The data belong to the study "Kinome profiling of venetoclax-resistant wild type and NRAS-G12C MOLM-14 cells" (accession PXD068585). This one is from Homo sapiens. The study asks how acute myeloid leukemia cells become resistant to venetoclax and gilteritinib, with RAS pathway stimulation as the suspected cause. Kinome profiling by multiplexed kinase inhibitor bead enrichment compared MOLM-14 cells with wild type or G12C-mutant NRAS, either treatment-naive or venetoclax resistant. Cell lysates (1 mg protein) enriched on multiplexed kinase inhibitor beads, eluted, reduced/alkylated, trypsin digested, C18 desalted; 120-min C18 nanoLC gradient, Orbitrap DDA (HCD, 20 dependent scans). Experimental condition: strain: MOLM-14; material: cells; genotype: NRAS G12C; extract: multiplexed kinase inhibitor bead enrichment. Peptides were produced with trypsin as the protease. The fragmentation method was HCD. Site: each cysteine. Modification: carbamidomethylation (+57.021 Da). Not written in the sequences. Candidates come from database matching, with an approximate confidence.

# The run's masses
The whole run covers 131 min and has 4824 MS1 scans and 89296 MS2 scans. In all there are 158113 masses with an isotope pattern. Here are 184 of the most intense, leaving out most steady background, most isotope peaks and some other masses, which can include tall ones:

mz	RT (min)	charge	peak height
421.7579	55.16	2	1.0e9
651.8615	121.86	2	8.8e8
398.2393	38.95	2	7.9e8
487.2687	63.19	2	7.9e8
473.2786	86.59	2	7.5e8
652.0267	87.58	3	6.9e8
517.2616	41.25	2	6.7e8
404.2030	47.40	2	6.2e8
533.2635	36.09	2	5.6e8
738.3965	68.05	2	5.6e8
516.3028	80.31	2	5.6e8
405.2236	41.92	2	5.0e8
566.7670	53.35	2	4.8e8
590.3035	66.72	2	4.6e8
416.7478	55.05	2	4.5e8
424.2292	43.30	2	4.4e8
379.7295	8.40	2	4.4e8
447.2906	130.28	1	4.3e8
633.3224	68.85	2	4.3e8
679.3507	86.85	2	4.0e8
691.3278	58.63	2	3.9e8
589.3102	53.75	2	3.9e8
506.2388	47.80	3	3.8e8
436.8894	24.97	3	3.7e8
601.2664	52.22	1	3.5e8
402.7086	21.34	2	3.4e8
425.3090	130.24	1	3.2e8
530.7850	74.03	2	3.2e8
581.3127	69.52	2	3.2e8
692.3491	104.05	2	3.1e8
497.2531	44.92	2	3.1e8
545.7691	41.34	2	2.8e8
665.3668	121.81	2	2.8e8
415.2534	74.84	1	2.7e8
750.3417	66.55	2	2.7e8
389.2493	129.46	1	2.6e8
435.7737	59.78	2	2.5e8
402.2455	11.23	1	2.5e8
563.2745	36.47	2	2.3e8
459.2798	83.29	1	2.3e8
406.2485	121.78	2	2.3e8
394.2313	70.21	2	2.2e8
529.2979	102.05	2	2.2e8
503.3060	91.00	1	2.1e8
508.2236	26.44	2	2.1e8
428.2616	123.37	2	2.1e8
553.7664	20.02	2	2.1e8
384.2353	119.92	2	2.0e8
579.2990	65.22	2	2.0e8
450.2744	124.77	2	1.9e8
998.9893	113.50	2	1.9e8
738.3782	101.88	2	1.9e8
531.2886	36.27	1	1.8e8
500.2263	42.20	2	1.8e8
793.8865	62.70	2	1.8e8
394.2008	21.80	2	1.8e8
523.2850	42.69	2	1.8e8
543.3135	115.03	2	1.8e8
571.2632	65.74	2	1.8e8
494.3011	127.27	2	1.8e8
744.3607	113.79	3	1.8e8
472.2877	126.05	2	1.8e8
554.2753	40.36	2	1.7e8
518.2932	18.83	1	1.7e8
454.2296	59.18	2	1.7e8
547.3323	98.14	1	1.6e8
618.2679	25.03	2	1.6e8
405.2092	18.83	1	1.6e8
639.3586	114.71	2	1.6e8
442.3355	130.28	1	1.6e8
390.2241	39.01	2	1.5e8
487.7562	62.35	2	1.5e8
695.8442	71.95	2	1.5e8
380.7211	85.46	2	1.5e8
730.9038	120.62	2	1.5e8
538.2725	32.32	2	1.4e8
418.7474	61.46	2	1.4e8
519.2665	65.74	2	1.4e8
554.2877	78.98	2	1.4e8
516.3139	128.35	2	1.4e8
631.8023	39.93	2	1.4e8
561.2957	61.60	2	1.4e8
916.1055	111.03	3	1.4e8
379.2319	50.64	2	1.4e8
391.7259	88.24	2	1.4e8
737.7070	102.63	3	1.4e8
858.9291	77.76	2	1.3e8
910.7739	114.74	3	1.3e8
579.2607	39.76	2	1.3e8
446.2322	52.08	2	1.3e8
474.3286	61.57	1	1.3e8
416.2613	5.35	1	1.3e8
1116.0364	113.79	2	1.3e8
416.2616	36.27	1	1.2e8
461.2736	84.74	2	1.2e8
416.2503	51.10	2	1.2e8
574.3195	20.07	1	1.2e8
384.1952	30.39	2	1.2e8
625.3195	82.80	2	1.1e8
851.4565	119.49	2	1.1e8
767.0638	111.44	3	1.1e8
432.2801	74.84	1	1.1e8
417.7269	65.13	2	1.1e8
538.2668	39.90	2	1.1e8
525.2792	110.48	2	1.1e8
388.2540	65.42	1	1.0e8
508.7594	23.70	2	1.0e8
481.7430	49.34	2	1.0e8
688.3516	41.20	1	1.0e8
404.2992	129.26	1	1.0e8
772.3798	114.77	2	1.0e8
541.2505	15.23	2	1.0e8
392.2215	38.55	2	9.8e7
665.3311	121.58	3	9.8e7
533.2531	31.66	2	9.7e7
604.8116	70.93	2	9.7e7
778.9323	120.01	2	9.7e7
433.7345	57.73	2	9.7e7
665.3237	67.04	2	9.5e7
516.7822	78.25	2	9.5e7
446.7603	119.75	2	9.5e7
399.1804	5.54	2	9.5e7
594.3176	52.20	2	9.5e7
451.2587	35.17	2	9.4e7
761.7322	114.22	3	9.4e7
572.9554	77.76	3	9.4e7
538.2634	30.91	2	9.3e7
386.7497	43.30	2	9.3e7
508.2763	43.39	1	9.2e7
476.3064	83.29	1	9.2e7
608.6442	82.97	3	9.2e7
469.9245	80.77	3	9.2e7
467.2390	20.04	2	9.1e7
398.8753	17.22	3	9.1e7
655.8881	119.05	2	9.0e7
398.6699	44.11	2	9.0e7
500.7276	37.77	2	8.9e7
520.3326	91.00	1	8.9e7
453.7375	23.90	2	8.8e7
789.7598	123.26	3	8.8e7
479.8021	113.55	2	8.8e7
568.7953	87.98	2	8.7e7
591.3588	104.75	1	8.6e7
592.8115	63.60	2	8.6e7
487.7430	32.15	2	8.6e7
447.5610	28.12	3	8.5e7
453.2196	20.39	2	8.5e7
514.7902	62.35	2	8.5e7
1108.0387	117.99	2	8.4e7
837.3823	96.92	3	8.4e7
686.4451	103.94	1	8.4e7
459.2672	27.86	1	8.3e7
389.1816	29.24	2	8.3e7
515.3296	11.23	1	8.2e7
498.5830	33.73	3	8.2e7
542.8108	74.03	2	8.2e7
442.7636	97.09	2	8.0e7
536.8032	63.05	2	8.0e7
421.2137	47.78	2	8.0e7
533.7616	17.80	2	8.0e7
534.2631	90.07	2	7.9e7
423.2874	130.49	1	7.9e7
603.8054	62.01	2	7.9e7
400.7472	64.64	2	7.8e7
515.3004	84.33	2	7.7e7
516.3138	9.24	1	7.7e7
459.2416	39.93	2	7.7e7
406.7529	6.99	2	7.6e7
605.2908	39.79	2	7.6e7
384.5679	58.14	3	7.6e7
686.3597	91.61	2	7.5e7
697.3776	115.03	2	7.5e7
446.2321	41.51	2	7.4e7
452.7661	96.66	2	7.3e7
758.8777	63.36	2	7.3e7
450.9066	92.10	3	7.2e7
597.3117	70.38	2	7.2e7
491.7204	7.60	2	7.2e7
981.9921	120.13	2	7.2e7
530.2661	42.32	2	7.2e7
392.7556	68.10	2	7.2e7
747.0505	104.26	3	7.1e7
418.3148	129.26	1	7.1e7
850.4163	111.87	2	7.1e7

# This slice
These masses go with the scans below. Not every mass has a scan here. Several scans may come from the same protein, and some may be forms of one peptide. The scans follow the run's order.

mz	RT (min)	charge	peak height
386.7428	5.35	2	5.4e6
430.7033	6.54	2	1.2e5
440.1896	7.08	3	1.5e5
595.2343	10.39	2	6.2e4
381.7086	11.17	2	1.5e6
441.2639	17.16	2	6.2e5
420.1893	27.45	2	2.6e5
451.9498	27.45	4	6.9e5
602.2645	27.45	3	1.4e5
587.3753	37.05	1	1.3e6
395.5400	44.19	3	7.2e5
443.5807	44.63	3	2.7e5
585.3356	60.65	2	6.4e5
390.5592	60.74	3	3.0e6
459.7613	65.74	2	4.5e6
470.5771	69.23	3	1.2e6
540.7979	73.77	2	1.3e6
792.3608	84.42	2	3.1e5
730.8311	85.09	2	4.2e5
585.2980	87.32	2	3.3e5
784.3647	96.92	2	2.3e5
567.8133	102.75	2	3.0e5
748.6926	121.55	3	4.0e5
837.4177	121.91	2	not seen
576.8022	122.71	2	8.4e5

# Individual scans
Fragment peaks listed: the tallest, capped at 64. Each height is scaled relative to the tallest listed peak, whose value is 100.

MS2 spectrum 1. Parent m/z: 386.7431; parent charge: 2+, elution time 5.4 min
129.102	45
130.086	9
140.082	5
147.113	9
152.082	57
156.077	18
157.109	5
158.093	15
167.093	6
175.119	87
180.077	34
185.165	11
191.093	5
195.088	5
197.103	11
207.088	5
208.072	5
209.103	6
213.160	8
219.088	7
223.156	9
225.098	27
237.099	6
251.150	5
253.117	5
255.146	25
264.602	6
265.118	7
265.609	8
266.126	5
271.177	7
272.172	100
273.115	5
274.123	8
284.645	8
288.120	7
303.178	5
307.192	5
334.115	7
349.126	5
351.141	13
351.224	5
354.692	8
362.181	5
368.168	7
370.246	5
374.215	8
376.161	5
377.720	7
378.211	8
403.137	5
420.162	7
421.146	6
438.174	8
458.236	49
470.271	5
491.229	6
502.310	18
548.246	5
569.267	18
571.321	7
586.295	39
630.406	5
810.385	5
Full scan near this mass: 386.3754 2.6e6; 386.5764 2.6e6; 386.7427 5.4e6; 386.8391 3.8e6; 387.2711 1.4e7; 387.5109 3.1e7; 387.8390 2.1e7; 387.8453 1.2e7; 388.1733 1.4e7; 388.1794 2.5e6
Fragment assignments:
m/z 175.119: y1 +R
m/z 303.178: y2 +Q
m/z 374.215: y3 +A
m/z 502.310: y4 +K
m/z 351.224: y6^2 +KA
m/z 271.177: b3 +AKA
m/z 157.109: y1-H2O
m/z 158.093: y1-NH3
Potential peptides:
1. AKAKAQR (very likely, 95%)
Protein: Tonsoku-like protein (TONSL, Q96HA7)

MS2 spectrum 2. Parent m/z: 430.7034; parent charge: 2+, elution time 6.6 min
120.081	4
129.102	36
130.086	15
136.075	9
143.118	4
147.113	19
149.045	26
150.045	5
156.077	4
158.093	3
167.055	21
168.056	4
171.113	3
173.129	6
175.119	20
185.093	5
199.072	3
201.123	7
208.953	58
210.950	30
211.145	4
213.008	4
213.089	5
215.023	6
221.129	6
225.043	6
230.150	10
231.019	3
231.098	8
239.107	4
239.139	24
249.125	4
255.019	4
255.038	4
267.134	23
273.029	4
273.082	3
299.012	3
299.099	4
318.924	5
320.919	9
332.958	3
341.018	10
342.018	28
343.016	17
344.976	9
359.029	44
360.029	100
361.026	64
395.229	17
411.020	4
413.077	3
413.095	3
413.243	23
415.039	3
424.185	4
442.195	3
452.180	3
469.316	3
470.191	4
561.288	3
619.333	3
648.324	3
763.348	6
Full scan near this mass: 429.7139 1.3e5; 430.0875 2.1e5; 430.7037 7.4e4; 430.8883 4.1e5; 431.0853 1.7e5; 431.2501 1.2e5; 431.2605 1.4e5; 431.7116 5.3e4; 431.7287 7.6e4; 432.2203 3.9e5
Fragment assignments:
m/z 147.113: y1 +K
m/z 561.288: y5
m/z 648.324: y6 +S
m/z 763.348: y7 +D
m/z 213.089: b2 +PD
m/z 129.102: y1-H2O
m/z 130.086: y1-NH3
m/z 185.093: a2
Potential peptides:
1. PDSPETSK (toss-up, 60%)
2. something unlisted (toss-up, 40%)
Protein: Mitogen-activated protein kinase kinase kinase 2 (MAP3K2, Q9Y2U5) (or a close relative), if the peptide is right

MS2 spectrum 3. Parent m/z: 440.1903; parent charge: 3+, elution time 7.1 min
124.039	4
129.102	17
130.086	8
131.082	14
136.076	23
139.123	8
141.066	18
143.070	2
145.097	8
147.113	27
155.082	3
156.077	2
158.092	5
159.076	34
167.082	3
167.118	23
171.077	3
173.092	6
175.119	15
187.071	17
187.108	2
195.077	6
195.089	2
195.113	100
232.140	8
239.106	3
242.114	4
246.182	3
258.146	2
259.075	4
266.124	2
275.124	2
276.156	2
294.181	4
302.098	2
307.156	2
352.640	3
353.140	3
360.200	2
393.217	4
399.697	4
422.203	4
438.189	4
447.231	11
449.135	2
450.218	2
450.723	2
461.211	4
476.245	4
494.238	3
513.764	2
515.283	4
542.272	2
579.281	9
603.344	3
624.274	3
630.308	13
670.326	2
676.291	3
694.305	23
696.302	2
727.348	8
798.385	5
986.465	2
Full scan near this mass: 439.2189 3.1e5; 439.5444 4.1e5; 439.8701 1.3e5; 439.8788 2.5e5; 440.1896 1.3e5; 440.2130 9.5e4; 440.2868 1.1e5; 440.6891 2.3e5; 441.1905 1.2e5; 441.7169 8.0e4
Fragment assignments:
m/z 175.119: y1 +R
m/z 232.140: y2 +G
m/z 461.211: y4 +ND
m/z 624.274: y5 +Y
m/z 438.189: b3 +YHH
m/z 158.092: y1-NH3
m/z 136.076: Y immonium
Potential peptides:
1. YHHQEYNDGR (likely, 65%)
2. something unlisted (long shot, 35%)
Protein: Mitogen-activated protein kinase kinase kinase 2 (MAP3K2, Q9Y2U5), if the peptide is right

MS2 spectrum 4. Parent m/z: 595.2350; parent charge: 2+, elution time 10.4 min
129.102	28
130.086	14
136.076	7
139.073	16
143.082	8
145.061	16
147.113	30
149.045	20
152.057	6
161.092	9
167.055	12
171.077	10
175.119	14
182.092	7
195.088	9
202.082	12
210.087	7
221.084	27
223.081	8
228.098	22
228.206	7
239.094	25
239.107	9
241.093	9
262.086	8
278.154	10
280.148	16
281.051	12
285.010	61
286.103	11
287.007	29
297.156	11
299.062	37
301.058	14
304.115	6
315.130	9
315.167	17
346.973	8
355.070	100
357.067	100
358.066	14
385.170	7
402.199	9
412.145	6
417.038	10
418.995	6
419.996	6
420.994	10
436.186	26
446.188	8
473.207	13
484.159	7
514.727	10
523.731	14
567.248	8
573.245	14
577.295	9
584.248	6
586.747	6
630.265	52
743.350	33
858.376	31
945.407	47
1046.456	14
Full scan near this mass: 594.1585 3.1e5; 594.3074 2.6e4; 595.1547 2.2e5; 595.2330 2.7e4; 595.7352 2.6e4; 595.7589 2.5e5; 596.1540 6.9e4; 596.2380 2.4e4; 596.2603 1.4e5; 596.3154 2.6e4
Fragment assignments:
m/z 147.113: y1 +K
m/z 584.248: y4 +NCY
m/z 262.086: b2 +M(+15.99)N
m/z 129.102: y1-H2O
m/z 130.086: y1-NH3
m/z 136.076: Y immonium
Potential peptides:
1. M(+15.99)NNTENCYK (very likely, 90%)
Protein: Gamma-tubulin complex component 3 (TUBGCP3, Q96CW5)

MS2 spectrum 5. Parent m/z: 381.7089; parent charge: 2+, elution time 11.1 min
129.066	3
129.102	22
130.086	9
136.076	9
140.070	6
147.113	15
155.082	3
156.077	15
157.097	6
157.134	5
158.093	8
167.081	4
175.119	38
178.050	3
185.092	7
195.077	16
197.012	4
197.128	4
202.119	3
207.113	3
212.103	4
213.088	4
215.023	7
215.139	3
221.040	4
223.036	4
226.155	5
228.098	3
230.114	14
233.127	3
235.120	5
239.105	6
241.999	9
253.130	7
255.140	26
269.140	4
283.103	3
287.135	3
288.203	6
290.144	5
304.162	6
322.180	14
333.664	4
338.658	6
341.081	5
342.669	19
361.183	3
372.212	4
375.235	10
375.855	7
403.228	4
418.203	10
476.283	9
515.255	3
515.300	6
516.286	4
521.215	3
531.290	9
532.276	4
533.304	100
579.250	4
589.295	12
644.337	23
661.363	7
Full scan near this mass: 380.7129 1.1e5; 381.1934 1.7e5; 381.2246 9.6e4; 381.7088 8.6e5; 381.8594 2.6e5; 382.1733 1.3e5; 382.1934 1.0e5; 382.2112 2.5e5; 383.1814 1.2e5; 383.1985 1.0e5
Fragment assignments:
m/z 175.119: y1 +R
m/z 288.203: y2 +L
m/z 375.235: y3 +S
m/z 476.283: y4 +T
m/z 533.304: y5 +G
m/z 661.363: y6 +Q
m/z 230.114: b2 +TQ
m/z 287.135: b3 +G
m/z 158.093: y1-NH3
m/z 644.337: y6-NH3
m/z 322.180: y6-H2O^2
m/z 212.103: b2-H2O
m/z 213.088: b2-NH3
m/z 202.119: a2
Potential peptides:
1. TQGTSLR (near certain, 99%)
Protein: Mitogen-activated protein kinase kinase kinase 2 (MAP3K2, Q9Y2U5)

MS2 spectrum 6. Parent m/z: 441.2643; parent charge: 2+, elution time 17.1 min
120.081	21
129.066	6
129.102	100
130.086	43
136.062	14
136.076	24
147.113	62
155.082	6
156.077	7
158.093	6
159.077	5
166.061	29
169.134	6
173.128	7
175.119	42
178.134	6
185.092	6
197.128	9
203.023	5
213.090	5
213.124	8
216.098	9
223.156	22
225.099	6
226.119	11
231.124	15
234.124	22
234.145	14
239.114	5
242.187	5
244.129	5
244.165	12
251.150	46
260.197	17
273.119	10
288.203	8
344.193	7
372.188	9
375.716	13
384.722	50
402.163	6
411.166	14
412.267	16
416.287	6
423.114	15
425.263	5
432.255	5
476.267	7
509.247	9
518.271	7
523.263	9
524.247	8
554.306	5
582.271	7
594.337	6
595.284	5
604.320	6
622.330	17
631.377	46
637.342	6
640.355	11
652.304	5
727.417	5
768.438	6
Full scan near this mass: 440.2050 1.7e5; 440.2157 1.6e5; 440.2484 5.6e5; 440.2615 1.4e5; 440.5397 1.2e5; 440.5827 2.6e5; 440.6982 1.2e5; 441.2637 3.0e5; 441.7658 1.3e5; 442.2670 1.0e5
Fragment assignments:
m/z 147.113: y1 +K
m/z 260.197: y2 +L
m/z 416.287: y4 +GV
m/z 631.377: y6 +SQ
m/z 768.438: y7 +H
m/z 384.722: y7^2
m/z 251.150: b2 +LH
m/z 523.263: b5 +SQG
m/z 622.330: b6 +V
m/z 129.102: y1-H2O
m/z 130.086: y1-NH3
m/z 242.187: y2-H2O
m/z 375.716: y7-H2O^2
m/z 604.320: b6-H2O
m/z 223.156: a2
m/z 594.337: a6
m/z 432.255: p-H2O^2
m/z 273.119: internal SQG
m/z 372.188: internal SQGV
Potential peptides:
1. LHSQGVLK (near certain, 99%)
Protein: Gamma-tubulin complex component 3 (TUBGCP3, Q96CW5)

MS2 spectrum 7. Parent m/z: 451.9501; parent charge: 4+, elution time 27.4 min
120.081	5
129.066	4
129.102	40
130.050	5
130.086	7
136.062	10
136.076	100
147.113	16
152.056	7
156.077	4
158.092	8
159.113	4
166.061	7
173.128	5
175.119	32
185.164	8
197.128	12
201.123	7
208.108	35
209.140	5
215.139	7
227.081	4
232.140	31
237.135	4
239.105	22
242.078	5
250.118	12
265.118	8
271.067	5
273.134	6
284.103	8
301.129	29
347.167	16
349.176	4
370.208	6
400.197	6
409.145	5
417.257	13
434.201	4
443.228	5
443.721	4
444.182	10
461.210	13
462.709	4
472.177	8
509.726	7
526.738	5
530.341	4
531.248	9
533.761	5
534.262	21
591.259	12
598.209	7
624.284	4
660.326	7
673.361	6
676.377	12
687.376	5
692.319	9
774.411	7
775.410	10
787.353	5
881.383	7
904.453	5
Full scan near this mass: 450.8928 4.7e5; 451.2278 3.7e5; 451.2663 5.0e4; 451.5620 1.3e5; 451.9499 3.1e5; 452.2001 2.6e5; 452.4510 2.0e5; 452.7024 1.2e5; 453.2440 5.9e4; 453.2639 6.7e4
Fragment assignments:
m/z 175.119: y1 +R
m/z 232.140: y2 +G
m/z 347.167: y3 +D
m/z 461.210: y4 +N
m/z 881.383: y7 +QEY
m/z 301.129: b2 +YH
m/z 400.197: b3 +V
m/z 787.353: b6 +SYH
m/z 462.709: b7^2 +H
m/z 526.738: b8^2 +Q
m/z 591.259: b9^2 +E
m/z 158.092: y1-NH3
m/z 444.182: y4-NH3
m/z 273.134: a2
m/z 209.140: internal HV-CO
m/z 237.135: internal HV
m/z 136.076: Y immonium
Potential peptides:
1. YHVSYHHQEYNDGR (near certain, 99%)
Protein: Mitogen-activated protein kinase kinase kinase 2 (MAP3K2, Q9Y2U5)

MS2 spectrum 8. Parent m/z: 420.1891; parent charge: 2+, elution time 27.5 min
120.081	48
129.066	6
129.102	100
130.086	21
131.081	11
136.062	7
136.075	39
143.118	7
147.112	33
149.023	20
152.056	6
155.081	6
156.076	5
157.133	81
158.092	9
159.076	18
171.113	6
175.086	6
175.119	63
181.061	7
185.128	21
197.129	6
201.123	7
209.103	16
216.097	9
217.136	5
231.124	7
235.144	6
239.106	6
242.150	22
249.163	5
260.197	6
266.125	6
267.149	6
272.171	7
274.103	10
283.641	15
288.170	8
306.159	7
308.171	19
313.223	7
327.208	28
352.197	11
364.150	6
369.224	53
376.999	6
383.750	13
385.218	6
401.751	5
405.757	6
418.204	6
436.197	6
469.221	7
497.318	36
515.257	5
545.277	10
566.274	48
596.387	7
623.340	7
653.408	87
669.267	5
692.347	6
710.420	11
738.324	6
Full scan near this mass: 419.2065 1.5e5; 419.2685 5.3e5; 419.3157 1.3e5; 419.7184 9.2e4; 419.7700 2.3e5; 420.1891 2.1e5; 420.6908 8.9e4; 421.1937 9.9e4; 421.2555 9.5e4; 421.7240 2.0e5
Fragment assignments:
m/z 175.119: y1 +R
m/z 306.159: y2 +M
m/z 469.221: y3 +Y
m/z 566.274: y4 +P
m/z 283.641: y4^2
m/z 738.324: y6 +GD
m/z 159.076: b2 +TG
m/z 274.103: b3 +D
m/z 158.092: y1-NH3
m/z 131.081: a2
m/z 136.075: Y immonium
Potential peptides:
1. TGDPYMR (near certain, 99%)
Protein: Gamma-tubulin complex component 3 (TUBGCP3, Q96CW5)
Likely also present: AIGVKPPR, 2+, precursor 419.27. Ions: b2 185.128, b3 242.150, y2 272.171, y3 369.224, y4 497.318, y5 596.387, y6 653.408

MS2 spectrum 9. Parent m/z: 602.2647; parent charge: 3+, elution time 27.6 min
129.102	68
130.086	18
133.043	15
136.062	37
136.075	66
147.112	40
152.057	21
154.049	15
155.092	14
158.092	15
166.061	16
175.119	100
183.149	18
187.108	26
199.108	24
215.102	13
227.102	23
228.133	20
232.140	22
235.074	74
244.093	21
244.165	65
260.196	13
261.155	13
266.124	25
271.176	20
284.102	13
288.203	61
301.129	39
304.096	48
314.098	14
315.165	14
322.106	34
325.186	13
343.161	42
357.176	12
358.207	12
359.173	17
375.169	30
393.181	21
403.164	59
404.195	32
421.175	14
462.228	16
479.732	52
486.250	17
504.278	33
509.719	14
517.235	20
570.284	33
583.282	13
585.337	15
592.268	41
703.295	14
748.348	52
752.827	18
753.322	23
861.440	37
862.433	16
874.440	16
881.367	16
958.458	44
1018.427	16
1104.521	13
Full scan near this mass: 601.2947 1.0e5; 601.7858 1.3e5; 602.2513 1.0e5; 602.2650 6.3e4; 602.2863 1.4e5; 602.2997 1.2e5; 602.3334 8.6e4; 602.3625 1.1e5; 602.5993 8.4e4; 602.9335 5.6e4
Same neutral mass as scan 7, in a different charge state and at about the same time. The peaks in common include that scan's b2, y1, y2 and y7.
Fragment assignments:
m/z 175.119: y1 +R
m/z 232.140: y2 +G
m/z 753.322: y6
m/z 881.367: y7 +Q
m/z 1018.427: y8 +H
m/z 509.719: y8^2
m/z 703.295: y11^2 +SYH
m/z 752.827: y12^2 +V
m/z 301.129: b2 +YH
m/z 158.092: y1-NH3
m/z 136.075: Y immonium
Potential peptides:
1. YHVSYHHQEYNDGR (near certain, 99%)
Protein: Mitogen-activated protein kinase kinase kinase 2 (MAP3K2, Q9Y2U5)

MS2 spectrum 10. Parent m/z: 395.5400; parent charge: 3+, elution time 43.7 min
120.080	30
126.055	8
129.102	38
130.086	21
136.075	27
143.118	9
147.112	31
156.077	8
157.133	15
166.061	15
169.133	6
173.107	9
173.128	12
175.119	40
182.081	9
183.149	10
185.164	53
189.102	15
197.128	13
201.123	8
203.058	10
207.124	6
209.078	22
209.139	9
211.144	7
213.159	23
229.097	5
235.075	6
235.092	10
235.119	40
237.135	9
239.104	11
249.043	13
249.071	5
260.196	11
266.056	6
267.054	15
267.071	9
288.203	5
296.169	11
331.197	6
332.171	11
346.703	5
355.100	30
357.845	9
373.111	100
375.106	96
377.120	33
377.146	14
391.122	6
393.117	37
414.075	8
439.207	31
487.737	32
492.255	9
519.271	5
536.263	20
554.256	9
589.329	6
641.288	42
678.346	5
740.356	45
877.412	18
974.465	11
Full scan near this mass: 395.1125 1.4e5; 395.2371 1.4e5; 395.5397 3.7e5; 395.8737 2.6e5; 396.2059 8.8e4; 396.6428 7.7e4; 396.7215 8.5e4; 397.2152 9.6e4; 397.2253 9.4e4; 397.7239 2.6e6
Fragment assignments:
m/z 175.119: y1 +R
m/z 554.256: y4 +DYT
m/z 641.288: y5 +S
m/z 740.356: y6 +V
m/z 877.412: y7 +H
m/z 439.207: y7^2
m/z 974.465: y8 +P
m/z 487.737: y8^2
m/z 536.263: y9^2 +P
m/z 357.845: y9^3
m/z 211.144: b2 +LP
m/z 183.149: a2
m/z 332.171: internal PPH
m/z 136.075: Y immonium
Potential peptides:
1. LPPHVSDYTR (near certain, 99%)
Protein: Mitogen-activated protein kinase kinase kinase 2 (MAP3K2, Q9Y2U5)

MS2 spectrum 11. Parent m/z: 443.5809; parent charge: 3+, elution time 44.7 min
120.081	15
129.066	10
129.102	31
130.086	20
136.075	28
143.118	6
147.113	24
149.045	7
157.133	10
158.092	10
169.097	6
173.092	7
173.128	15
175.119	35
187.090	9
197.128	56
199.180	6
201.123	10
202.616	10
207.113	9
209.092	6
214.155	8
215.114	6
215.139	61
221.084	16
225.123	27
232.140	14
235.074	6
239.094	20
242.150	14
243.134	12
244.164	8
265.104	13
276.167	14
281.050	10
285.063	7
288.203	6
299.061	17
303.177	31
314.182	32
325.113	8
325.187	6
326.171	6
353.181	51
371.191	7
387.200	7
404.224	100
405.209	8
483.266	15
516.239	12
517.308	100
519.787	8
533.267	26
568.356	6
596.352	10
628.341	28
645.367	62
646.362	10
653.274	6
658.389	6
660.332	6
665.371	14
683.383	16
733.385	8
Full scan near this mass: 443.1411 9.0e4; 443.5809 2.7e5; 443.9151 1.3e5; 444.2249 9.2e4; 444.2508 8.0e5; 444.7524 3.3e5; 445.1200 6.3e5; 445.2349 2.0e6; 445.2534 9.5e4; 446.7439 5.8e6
Fragment assignments:
m/z 175.119: y1 +R
m/z 276.167: y2 +T
m/z 405.209: y3 +E
m/z 533.267: y4 +Q
m/z 733.385: y6 +SL
m/z 158.092: b3^2 +ASR
m/z 483.266: b5 +PA
m/z 596.352: b6 +L
m/z 683.383: b7 +S
m/z 387.200: y3-H2O
m/z 516.239: y4-NH3
m/z 628.341: y5-H2O
m/z 665.371: b7-H2O
m/z 568.356: a6
Potential peptides:
1. ASRPALSLQETR (near certain, 99%)
Protein: Mitogen-activated protein kinase kinase kinase 2 (MAP3K2, Q9Y2U5)

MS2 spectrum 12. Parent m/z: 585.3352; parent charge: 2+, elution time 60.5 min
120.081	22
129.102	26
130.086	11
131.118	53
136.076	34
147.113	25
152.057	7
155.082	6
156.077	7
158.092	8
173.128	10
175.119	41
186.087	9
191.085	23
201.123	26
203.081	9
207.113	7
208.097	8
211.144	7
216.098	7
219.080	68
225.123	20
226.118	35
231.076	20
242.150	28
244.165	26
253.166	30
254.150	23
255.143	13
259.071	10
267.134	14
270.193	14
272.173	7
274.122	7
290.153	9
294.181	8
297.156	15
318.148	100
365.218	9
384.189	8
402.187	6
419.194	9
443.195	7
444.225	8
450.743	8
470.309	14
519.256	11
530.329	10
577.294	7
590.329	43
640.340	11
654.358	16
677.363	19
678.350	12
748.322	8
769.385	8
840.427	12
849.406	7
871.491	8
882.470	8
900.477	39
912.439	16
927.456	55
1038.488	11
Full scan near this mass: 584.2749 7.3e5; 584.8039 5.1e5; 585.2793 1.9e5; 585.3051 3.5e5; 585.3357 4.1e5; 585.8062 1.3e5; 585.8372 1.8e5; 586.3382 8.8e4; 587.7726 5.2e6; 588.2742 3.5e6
Fragment assignments:
m/z 175.119: y1 +R
m/z 530.329: y4 +ELL
m/z 900.477: y8
m/z 450.743: y8^2
m/z 270.193: b2 +LR
m/z 640.340: b6
m/z 769.385: b7 +E
m/z 882.470: b8 +L
m/z 158.092: y1-NH3
m/z 253.166: b2-NH3
Potential peptides:
1. LRPSADELLR (near certain, 99%)
Protein: Mitogen-activated protein kinase kinase kinase 2 (MAP3K2, Q9Y2U5)

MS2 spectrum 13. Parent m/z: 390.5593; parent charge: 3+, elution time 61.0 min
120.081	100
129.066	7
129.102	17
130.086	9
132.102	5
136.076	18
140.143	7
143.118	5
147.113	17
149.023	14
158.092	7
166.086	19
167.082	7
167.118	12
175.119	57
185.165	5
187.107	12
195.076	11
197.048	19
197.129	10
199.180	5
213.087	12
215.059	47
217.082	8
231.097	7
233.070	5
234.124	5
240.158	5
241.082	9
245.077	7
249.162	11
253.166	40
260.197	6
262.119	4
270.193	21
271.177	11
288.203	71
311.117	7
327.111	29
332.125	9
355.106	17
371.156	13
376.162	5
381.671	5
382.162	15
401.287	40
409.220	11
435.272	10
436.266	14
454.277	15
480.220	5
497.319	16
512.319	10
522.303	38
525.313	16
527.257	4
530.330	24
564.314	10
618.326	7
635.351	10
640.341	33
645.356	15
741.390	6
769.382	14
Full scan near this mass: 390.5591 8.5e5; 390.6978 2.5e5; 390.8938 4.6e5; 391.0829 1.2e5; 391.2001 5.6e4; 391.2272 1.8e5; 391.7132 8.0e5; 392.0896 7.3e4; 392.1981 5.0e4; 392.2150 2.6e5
The same neutral mass as scan 12, at another charge and at about the same time. Shared peaks include scan 12's b2, b6, b7, y1 and y4.
Fragment assignments:
m/z 175.119: y1 +R
m/z 288.203: y2 +L
m/z 401.287: y3 +L
m/z 530.330: y4 +E
m/z 645.356: y5 +D
m/z 270.193: b2 +LR
m/z 454.277: b4 +PS
m/z 525.313: b5 +A
m/z 640.341: b6 +D
m/z 769.382: b7 +E
m/z 158.092: y1-NH3
m/z 271.177: y2-NH3
m/z 512.319: y4-H2O
m/z 253.166: b2-NH3
m/z 436.266: b4-H2O
m/z 497.319: a5
m/z 741.390: a7
m/z 371.156: internal PSAD
Potential peptides:
1. LRPSADELLR (near certain, 99%)
Protein: Mitogen-activated protein kinase kinase kinase 2 (MAP3K2, Q9Y2U5)

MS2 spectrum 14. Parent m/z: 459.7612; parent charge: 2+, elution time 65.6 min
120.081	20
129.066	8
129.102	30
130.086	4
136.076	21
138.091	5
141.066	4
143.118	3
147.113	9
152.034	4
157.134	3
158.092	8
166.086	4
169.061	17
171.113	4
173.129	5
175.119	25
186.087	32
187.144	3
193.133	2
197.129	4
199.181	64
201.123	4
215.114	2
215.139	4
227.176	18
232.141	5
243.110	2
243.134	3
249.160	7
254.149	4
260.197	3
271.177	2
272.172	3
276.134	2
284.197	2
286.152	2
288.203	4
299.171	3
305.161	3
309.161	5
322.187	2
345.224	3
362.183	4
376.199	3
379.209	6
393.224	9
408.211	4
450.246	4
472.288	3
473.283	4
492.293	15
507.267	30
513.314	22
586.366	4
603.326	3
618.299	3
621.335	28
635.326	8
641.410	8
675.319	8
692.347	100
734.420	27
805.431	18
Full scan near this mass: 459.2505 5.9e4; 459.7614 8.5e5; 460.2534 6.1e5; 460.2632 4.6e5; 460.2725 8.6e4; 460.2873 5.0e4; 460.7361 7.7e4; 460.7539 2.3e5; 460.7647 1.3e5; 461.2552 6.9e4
Fragment assignments:
m/z 175.119: y1 +R
m/z 232.141: y2 +G
m/z 379.209: y3 +F
m/z 450.246: y4 +A
m/z 507.267: y5 +G
m/z 635.326: y6 +Q
m/z 692.347: y7 +G
m/z 805.431: y8 +L
m/z 227.176: b2 +LL
m/z 284.197: b3 +G
m/z 158.092: y1-NH3
m/z 215.114: y2-NH3
m/z 362.183: y3-NH3
m/z 618.299: y6-NH3
m/z 675.319: y7-NH3
m/z 199.181: a2
m/z 129.066: internal GA
m/z 143.118: internal LG-CO
m/z 171.113: internal LG
m/z 186.087: internal GQ
m/z 243.110: internal GQG
m/z 276.134: internal GAF
m/z 299.171: internal LGQ
m/z 120.081: F immonium
Potential peptides:
1. LLGQGAFGR (near certain, 99%)
Protein: Mitogen-activated protein kinase kinase kinase 2 (MAP3K2, Q9Y2U5) (or a close relative)

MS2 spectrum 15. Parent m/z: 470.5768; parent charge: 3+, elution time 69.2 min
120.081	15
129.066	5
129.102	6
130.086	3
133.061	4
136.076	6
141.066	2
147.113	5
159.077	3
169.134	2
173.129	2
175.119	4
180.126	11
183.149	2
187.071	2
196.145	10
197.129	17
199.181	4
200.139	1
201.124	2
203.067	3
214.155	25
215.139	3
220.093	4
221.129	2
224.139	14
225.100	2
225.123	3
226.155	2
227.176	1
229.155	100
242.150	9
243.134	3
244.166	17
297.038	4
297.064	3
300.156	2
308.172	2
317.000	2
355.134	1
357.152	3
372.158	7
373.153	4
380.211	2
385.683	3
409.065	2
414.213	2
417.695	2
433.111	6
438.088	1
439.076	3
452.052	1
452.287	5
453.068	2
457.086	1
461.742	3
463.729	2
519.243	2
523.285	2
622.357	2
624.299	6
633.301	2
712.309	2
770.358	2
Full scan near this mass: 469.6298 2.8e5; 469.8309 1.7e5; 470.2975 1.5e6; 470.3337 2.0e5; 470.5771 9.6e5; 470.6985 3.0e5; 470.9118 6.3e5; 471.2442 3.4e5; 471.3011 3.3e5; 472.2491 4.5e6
Fragment assignments:
m/z 133.061: y1 +N
m/z 220.093: y2 +S
m/z 357.152: y3 +H
m/z 633.301: y5 +YL
m/z 770.358: y6 +H
m/z 385.683: y6^2
m/z 463.729: y8^2 +GV
m/z 242.150: b2 +QI
m/z 203.067: y2-NH3
m/z 519.243: y9-H2O^2
m/z 224.139: b2-H2O
m/z 225.123: b2-NH3
m/z 523.285: b5-H2O
m/z 622.357: b6-H2O
m/z 380.211: b7-H2O^2
m/z 461.742: b8-H2O^2
m/z 214.155: a2
m/z 300.156: internal LEG
m/z 414.213: internal HYL
m/z 136.076: Y immonium
Potential peptides:
1. QILEGVHYLHSN (near certain, 99%)
Protein: Mitogen-activated protein kinase kinase kinase 2 (MAP3K2, Q9Y2U5)

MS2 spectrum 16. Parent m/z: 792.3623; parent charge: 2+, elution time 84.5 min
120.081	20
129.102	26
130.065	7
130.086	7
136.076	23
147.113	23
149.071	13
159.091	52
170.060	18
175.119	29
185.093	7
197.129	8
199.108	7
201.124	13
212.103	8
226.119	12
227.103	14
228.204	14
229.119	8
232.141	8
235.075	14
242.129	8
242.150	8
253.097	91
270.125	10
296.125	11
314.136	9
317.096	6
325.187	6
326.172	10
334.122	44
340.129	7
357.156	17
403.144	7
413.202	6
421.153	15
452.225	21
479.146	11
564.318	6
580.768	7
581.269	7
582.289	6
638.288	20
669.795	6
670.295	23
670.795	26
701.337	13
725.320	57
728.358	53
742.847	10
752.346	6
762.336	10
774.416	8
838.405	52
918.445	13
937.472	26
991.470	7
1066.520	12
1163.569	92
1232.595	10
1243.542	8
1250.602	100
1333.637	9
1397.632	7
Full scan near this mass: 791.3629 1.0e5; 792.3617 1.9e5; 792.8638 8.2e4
Fragment assignments:
m/z 175.119: y1 +R
m/z 232.141: y2 +G
m/z 452.225: y4 +GY
m/z 581.269: y5 +E
m/z 638.288: y6 +G
m/z 725.320: y7 +S
m/z 838.405: y8 +I
m/z 937.472: y9 +V
m/z 1066.520: y10 +E
m/z 1163.569: y11 +P
m/z 582.289: y11^2
m/z 1250.602: y12 +S
m/z 1397.632: y13 +M(+15.99)
m/z 334.122: b2 +WM(+15.99)
m/z 421.153: b3 +S
m/z 1232.595: y12-H2O
m/z 1333.637: y13-CH4SO
m/z 270.125: b2-CH4SO
m/z 357.156: b3-CH4SO
m/z 403.144: b3-H2O
m/z 185.093: internal SP
m/z 199.108: internal PE-CO
m/z 201.124: internal IS
m/z 227.103: internal PE
m/z 229.119: internal EV
m/z 235.075: internal M(+15.99)S
m/z 296.125: internal SPE-H2O
m/z 314.136: internal SPE
m/z 326.172: internal PEV
m/z 413.202: internal SPEV
m/z 136.076: Y immonium
m/z 159.091: W immonium
Potential peptides:
1. WM(+15.99)SPEVISGEGYGR (near certain, 99%)
Protein: Mitogen-activated protein kinase kinase kinase 2 (MAP3K2, Q9Y2U5) (or a close relative)

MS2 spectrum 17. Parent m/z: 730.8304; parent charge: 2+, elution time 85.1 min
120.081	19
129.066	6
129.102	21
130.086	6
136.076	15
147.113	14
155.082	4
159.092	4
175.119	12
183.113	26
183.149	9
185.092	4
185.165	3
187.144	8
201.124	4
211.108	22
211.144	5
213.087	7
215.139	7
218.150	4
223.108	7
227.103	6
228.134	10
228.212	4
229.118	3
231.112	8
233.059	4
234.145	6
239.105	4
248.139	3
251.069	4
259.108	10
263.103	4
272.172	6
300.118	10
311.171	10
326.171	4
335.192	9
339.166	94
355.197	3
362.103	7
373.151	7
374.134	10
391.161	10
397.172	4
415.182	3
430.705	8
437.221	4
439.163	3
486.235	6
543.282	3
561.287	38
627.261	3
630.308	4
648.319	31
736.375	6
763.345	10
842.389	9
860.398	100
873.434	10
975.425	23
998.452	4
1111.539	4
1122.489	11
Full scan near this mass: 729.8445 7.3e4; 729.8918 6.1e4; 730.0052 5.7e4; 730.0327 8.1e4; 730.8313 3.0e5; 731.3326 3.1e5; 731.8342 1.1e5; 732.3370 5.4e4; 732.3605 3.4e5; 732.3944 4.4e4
Fragment assignments:
m/z 147.113: y1 +K
m/z 234.145: y2 +S
m/z 335.192: y3 +T
m/z 561.287: y5 +PE
m/z 648.319: y6 +S
m/z 763.345: y7 +D
m/z 860.398: y8 +P
m/z 430.705: y8^2
m/z 975.425: y9 +D
m/z 1122.489: y10 +F
m/z 211.108: b2 +(-17.03)-QV
m/z 339.166: b3 +Q
m/z 486.235: b4 +F
m/z 129.102: y1-H2O
m/z 130.086: y1-NH3
m/z 543.282: y5-H2O
m/z 630.308: y6-H2O
m/z 842.389: y8-H2O
m/z 183.113: a2
m/z 311.171: a3
m/z 185.092: internal SP
m/z 213.087: internal DP
m/z 227.103: internal PE
m/z 228.134: internal VQ
m/z 263.103: internal FD
m/z 300.118: internal PDS
m/z 391.161: internal QFD
m/z 397.172: internal PDSP
m/z 415.182: internal SPET
m/z 627.261: internal PDSPET
m/z 120.081: F immonium
Potential peptides:
1. (-17.03)-QVQFDPDSPETSK (near certain, 99%)
Protein: Mitogen-activated protein kinase kinase kinase 2 (MAP3K2, Q9Y2U5) (or a close relative)

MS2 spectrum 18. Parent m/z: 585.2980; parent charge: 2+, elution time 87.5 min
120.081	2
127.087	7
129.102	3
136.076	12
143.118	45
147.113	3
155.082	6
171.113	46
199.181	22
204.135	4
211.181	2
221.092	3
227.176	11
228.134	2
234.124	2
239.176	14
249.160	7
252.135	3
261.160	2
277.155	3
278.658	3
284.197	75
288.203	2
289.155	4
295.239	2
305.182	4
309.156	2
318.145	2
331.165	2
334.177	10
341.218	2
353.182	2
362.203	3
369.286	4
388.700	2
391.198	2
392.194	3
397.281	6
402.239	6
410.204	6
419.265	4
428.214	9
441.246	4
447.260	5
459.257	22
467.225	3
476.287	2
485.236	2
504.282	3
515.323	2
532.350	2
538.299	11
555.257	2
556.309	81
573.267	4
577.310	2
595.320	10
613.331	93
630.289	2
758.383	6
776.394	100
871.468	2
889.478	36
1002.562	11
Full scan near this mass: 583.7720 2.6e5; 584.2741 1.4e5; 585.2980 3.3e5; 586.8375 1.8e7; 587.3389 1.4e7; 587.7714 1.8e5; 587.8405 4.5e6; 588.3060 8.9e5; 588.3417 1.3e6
Fragment assignments:
m/z 288.203: y2 +IR
m/z 504.282: y4 +TD
m/z 447.260: y7^2 +YIL
m/z 136.076: Y immonium
Potential peptides:
1. M(+15.99)EYILTDIR (toss-up, 50%)
2. something unlisted (toss-up, 50%)
Protein: Gamma-tubulin complex component 3 (TUBGCP3, Q96CW5), if the peptide is right

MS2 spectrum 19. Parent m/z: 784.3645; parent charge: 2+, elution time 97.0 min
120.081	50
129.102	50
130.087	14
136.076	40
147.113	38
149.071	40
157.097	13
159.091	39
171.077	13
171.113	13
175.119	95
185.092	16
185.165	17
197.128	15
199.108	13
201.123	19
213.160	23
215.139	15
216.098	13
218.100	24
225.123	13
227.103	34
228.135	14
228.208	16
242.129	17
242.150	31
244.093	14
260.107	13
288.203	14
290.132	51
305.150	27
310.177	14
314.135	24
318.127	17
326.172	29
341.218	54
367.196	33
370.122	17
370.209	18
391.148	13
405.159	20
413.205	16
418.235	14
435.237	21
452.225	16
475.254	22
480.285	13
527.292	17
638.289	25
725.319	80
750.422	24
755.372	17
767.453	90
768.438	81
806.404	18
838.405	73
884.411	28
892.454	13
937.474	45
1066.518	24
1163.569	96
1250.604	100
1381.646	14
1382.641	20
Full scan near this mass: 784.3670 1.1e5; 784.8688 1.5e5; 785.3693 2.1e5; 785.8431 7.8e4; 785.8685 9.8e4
Against scan 16, this peptide measures about 16.00 Da lighter. Recurring here: scan 16's y4, y6, y7, y8, y9, y10, y11 and y12. Moved by the same mass: that scan's b2 to 318.127, b3 to 405.159, y13 to 1381.646.
Fragment assignments:
m/z 175.119: y1 +R
m/z 452.225: y4 +GYG
m/z 638.289: y6 +GE
m/z 725.319: y7 +S
m/z 838.405: y8 +I
m/z 937.474: y9 +V
m/z 1066.518: y10 +E
m/z 1163.569: y11 +P
m/z 1250.604: y12 +S
m/z 1381.646: y13 +M
m/z 318.127: b2 +WM
m/z 405.159: b3 +S
m/z 290.132: a2
m/z 244.093: internal GEG
m/z 314.135: internal SPE
m/z 326.172: internal PEV
m/z 413.205: internal SPEV
m/z 136.076: Y immonium
m/z 159.091: W immonium
m/z 1382.641: y13 iso1
Potential peptides:
1. WMSPEVISGEGYGR (near certain, 99%)
Protein: Mitogen-activated protein kinase kinase kinase 2 (MAP3K2, Q9Y2U5) (or a close relative)

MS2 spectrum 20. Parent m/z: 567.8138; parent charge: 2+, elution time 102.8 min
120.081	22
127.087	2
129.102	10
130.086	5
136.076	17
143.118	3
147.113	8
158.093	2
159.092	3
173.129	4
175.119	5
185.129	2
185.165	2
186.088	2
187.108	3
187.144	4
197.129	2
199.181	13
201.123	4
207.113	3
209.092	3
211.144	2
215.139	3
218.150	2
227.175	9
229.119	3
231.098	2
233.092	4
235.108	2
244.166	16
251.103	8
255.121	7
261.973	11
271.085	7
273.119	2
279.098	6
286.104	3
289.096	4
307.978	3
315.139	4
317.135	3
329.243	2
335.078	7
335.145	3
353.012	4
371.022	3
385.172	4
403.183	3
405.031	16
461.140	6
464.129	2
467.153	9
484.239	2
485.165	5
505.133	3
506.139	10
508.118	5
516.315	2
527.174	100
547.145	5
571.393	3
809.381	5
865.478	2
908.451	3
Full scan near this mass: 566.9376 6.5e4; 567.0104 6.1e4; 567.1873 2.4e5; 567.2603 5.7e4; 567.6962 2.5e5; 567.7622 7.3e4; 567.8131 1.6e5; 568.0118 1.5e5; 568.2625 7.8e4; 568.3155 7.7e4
Fragment assignments:
m/z 147.113: y1 +K
m/z 244.166: y2 +P
m/z 809.381: y6
m/z 908.451: y7 +V
m/z 227.175: b2 +LL
m/z 129.102: y1-H2O
m/z 130.086: y1-NH3
m/z 199.181: a2
m/z 136.076: Y immonium
m/z 159.092: W immonium
Potential peptides:
1. LLVWTYDPK (near certain, 98%)
Protein: Gamma-tubulin complex component 3 (TUBGCP3, Q96CW5)

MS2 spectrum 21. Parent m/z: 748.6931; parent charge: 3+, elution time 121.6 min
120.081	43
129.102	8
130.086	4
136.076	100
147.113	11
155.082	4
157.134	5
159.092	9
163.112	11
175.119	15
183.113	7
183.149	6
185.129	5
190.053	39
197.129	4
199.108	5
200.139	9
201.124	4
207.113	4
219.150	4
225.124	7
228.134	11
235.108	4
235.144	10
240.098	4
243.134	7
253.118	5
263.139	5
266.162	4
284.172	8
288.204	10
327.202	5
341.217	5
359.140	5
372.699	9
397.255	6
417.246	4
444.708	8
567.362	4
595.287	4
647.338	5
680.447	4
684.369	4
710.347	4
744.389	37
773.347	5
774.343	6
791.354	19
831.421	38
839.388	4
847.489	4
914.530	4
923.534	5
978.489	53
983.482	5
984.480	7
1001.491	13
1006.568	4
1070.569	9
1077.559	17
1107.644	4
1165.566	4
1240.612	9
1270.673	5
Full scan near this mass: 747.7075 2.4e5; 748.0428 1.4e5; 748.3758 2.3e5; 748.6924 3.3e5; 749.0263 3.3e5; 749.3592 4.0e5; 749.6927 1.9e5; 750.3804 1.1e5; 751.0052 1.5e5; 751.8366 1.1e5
Fragment assignments:
m/z 147.113: y1 +K
m/z 284.172: y2 +H
m/z 397.255: y3 +L
m/z 567.362: y5 +AV
m/z 680.447: y6 +L
m/z 923.534: y8 +QD
m/z 1070.569: y9 +M(+15.99)
m/z 1270.673: y11 +SI
m/z 647.338: y17^3
m/z 190.053: b1 +(+42.01)-M(+15.99)
m/z 129.102: y1-H2O
m/z 130.086: y1-NH3
m/z 266.162: y2-H2O
m/z 1006.568: y9-CH4SO
Potential peptides:
1. (+42.01)-M(+15.99)DDQQALNSIM(+15.99)QDLAVLHK (very likely, 90%)
Protein: Mitogen-activated protein kinase kinase kinase 2 (MAP3K2, Q9Y2U5)

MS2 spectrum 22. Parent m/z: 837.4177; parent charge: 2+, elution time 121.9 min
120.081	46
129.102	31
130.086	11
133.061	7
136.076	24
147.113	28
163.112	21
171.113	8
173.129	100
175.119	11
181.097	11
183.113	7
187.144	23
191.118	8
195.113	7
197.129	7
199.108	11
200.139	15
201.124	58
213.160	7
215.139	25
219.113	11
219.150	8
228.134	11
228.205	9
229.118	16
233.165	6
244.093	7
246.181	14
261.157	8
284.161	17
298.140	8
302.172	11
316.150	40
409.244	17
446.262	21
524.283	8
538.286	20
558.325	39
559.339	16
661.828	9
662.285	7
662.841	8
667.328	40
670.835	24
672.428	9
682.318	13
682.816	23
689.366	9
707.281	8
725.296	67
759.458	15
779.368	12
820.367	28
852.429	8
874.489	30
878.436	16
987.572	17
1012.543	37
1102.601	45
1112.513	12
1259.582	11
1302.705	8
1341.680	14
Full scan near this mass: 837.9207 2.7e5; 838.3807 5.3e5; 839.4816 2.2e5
Fragment assignments:
m/z 147.113: y1 +K
m/z 558.325: y6
m/z 689.366: y7 +M
m/z 852.429: y8 +Y
m/z 1112.513: y10 +ME
m/z 1259.582: y11 +F
m/z 215.139: b2 +TL
m/z 302.172: b3 +S
m/z 129.102: y1-H2O
m/z 130.086: y1-NH3
m/z 197.129: b2-H2O
m/z 284.161: b3-H2O
m/z 187.144: a2
m/z 120.081: F immonium
m/z 136.076: Y immonium
Potential peptides:
1. TLSIFMEYMPGGSIK (near certain, 99%)
Protein: Mitogen-activated protein kinase kinase kinase 2 (MAP3K2, Q9Y2U5)

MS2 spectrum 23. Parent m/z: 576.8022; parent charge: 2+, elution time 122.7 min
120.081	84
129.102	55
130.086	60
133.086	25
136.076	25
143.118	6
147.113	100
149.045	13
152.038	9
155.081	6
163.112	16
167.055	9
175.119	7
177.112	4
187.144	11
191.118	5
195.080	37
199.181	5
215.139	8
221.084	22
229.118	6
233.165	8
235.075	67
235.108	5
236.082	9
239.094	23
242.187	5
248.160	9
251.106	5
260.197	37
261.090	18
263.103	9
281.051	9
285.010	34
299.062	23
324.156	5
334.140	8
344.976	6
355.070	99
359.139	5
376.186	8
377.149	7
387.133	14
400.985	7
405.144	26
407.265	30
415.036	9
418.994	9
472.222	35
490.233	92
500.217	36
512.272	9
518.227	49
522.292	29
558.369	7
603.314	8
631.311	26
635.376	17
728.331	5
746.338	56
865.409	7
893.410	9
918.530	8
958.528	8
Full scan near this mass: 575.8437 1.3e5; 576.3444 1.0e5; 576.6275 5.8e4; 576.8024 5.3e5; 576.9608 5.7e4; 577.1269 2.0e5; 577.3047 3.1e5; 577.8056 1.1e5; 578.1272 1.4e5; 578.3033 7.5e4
Fragment assignments:
m/z 147.113: y1 +K
m/z 260.197: y2 +L
m/z 407.265: y3 +F
m/z 522.292: y4 +D
m/z 631.311: b5
m/z 746.338: b6 +D
m/z 893.410: b7 +F
m/z 129.102: y1-H2O
m/z 130.086: y1-NH3
m/z 242.187: y2-H2O
m/z 728.331: b6-H2O
m/z 603.314: a5
m/z 865.409: a7
m/z 376.186: internal DFL
m/z 120.081: F immonium
Potential peptides:
1. (+42.01)-LKSEMDFLK (likely, 80%)
2. something unlisted (long shot, 20%)
Protein: RAB11-binding protein RELCH (RELCH, Q9P260), if the peptide is right

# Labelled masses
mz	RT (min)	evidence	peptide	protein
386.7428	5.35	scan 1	AKAKAQR	TONSL
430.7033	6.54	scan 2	PDSPETSK (uncertain)	MAP3K2 (or a close relative), if the peptide is right
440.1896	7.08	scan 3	YHHQEYNDGR (uncertain)	MAP3K2, if the peptide is right
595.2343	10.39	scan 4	M(+15.99)NNTENCYK	TUBGCP3
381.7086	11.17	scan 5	TQGTSLR	MAP3K2
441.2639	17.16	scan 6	LHSQGVLK	TUBGCP3
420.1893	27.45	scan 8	TGDPYMR	TUBGCP3
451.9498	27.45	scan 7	YHVSYHHQEYNDGR	MAP3K2
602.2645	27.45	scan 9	YHVSYHHQEYNDGR	MAP3K2
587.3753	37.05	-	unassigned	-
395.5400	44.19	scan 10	LPPHVSDYTR	MAP3K2
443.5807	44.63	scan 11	ASRPALSLQETR	MAP3K2
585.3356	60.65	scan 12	LRPSADELLR	MAP3K2
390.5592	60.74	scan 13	LRPSADELLR	MAP3K2
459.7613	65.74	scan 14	LLGQGAFGR	MAP3K2 (or a close relative)
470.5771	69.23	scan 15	QILEGVHYLHSN	MAP3K2
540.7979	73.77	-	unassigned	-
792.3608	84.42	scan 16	WM(+15.99)SPEVISGEGYGR	MAP3K2 (or a close relative)
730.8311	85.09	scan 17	(-17.03)-QVQFDPDSPETSK	MAP3K2 (or a close relative)
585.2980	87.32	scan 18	M(+15.99)EYILTDIR (only a guess)	TUBGCP3, if the peptide is right
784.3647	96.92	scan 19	WMSPEVISGEGYGR	MAP3K2 (or a close relative)
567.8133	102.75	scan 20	LLVWTYDPK	TUBGCP3
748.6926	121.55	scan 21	(+42.01)-M(+15.99)DDQQALNSIM(+15.99)QDLAVLHK	MAP3K2
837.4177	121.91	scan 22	TLSIFMEYMPGGSIK	MAP3K2
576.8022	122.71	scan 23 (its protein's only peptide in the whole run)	(+42.01)-LKSEMDFLK (uncertain)	RELCH, if the peptide is right (rests on one peptide)

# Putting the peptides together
- Scans 4, 6, 8 and 20: 4 peptides of Gamma-tubulin complex component 3 (TUBGCP3, Q96CW5). These scans cover residues 81-88, 268-276, 367-375 and 406-412 of its 907 residues. Scan 18 may belong here too.
- Scans 5, 7, 9, 10, 11, 12, 13, 14, 15, 16, 17, 19, 21 and 22: 11 peptides of Mitogen-activated protein kinase kinase kinase 2 (MAP3K2, Q9Y2U5). These scans cover residues 1-31, 268-281, 290-296, 361-369, 386-398, 432-446, 466-477, 527-540, 582-591 and 603-612 of its 619 residues. 3 of the peptides could also come from a close relative. Scans 2 and 3 may belong here too.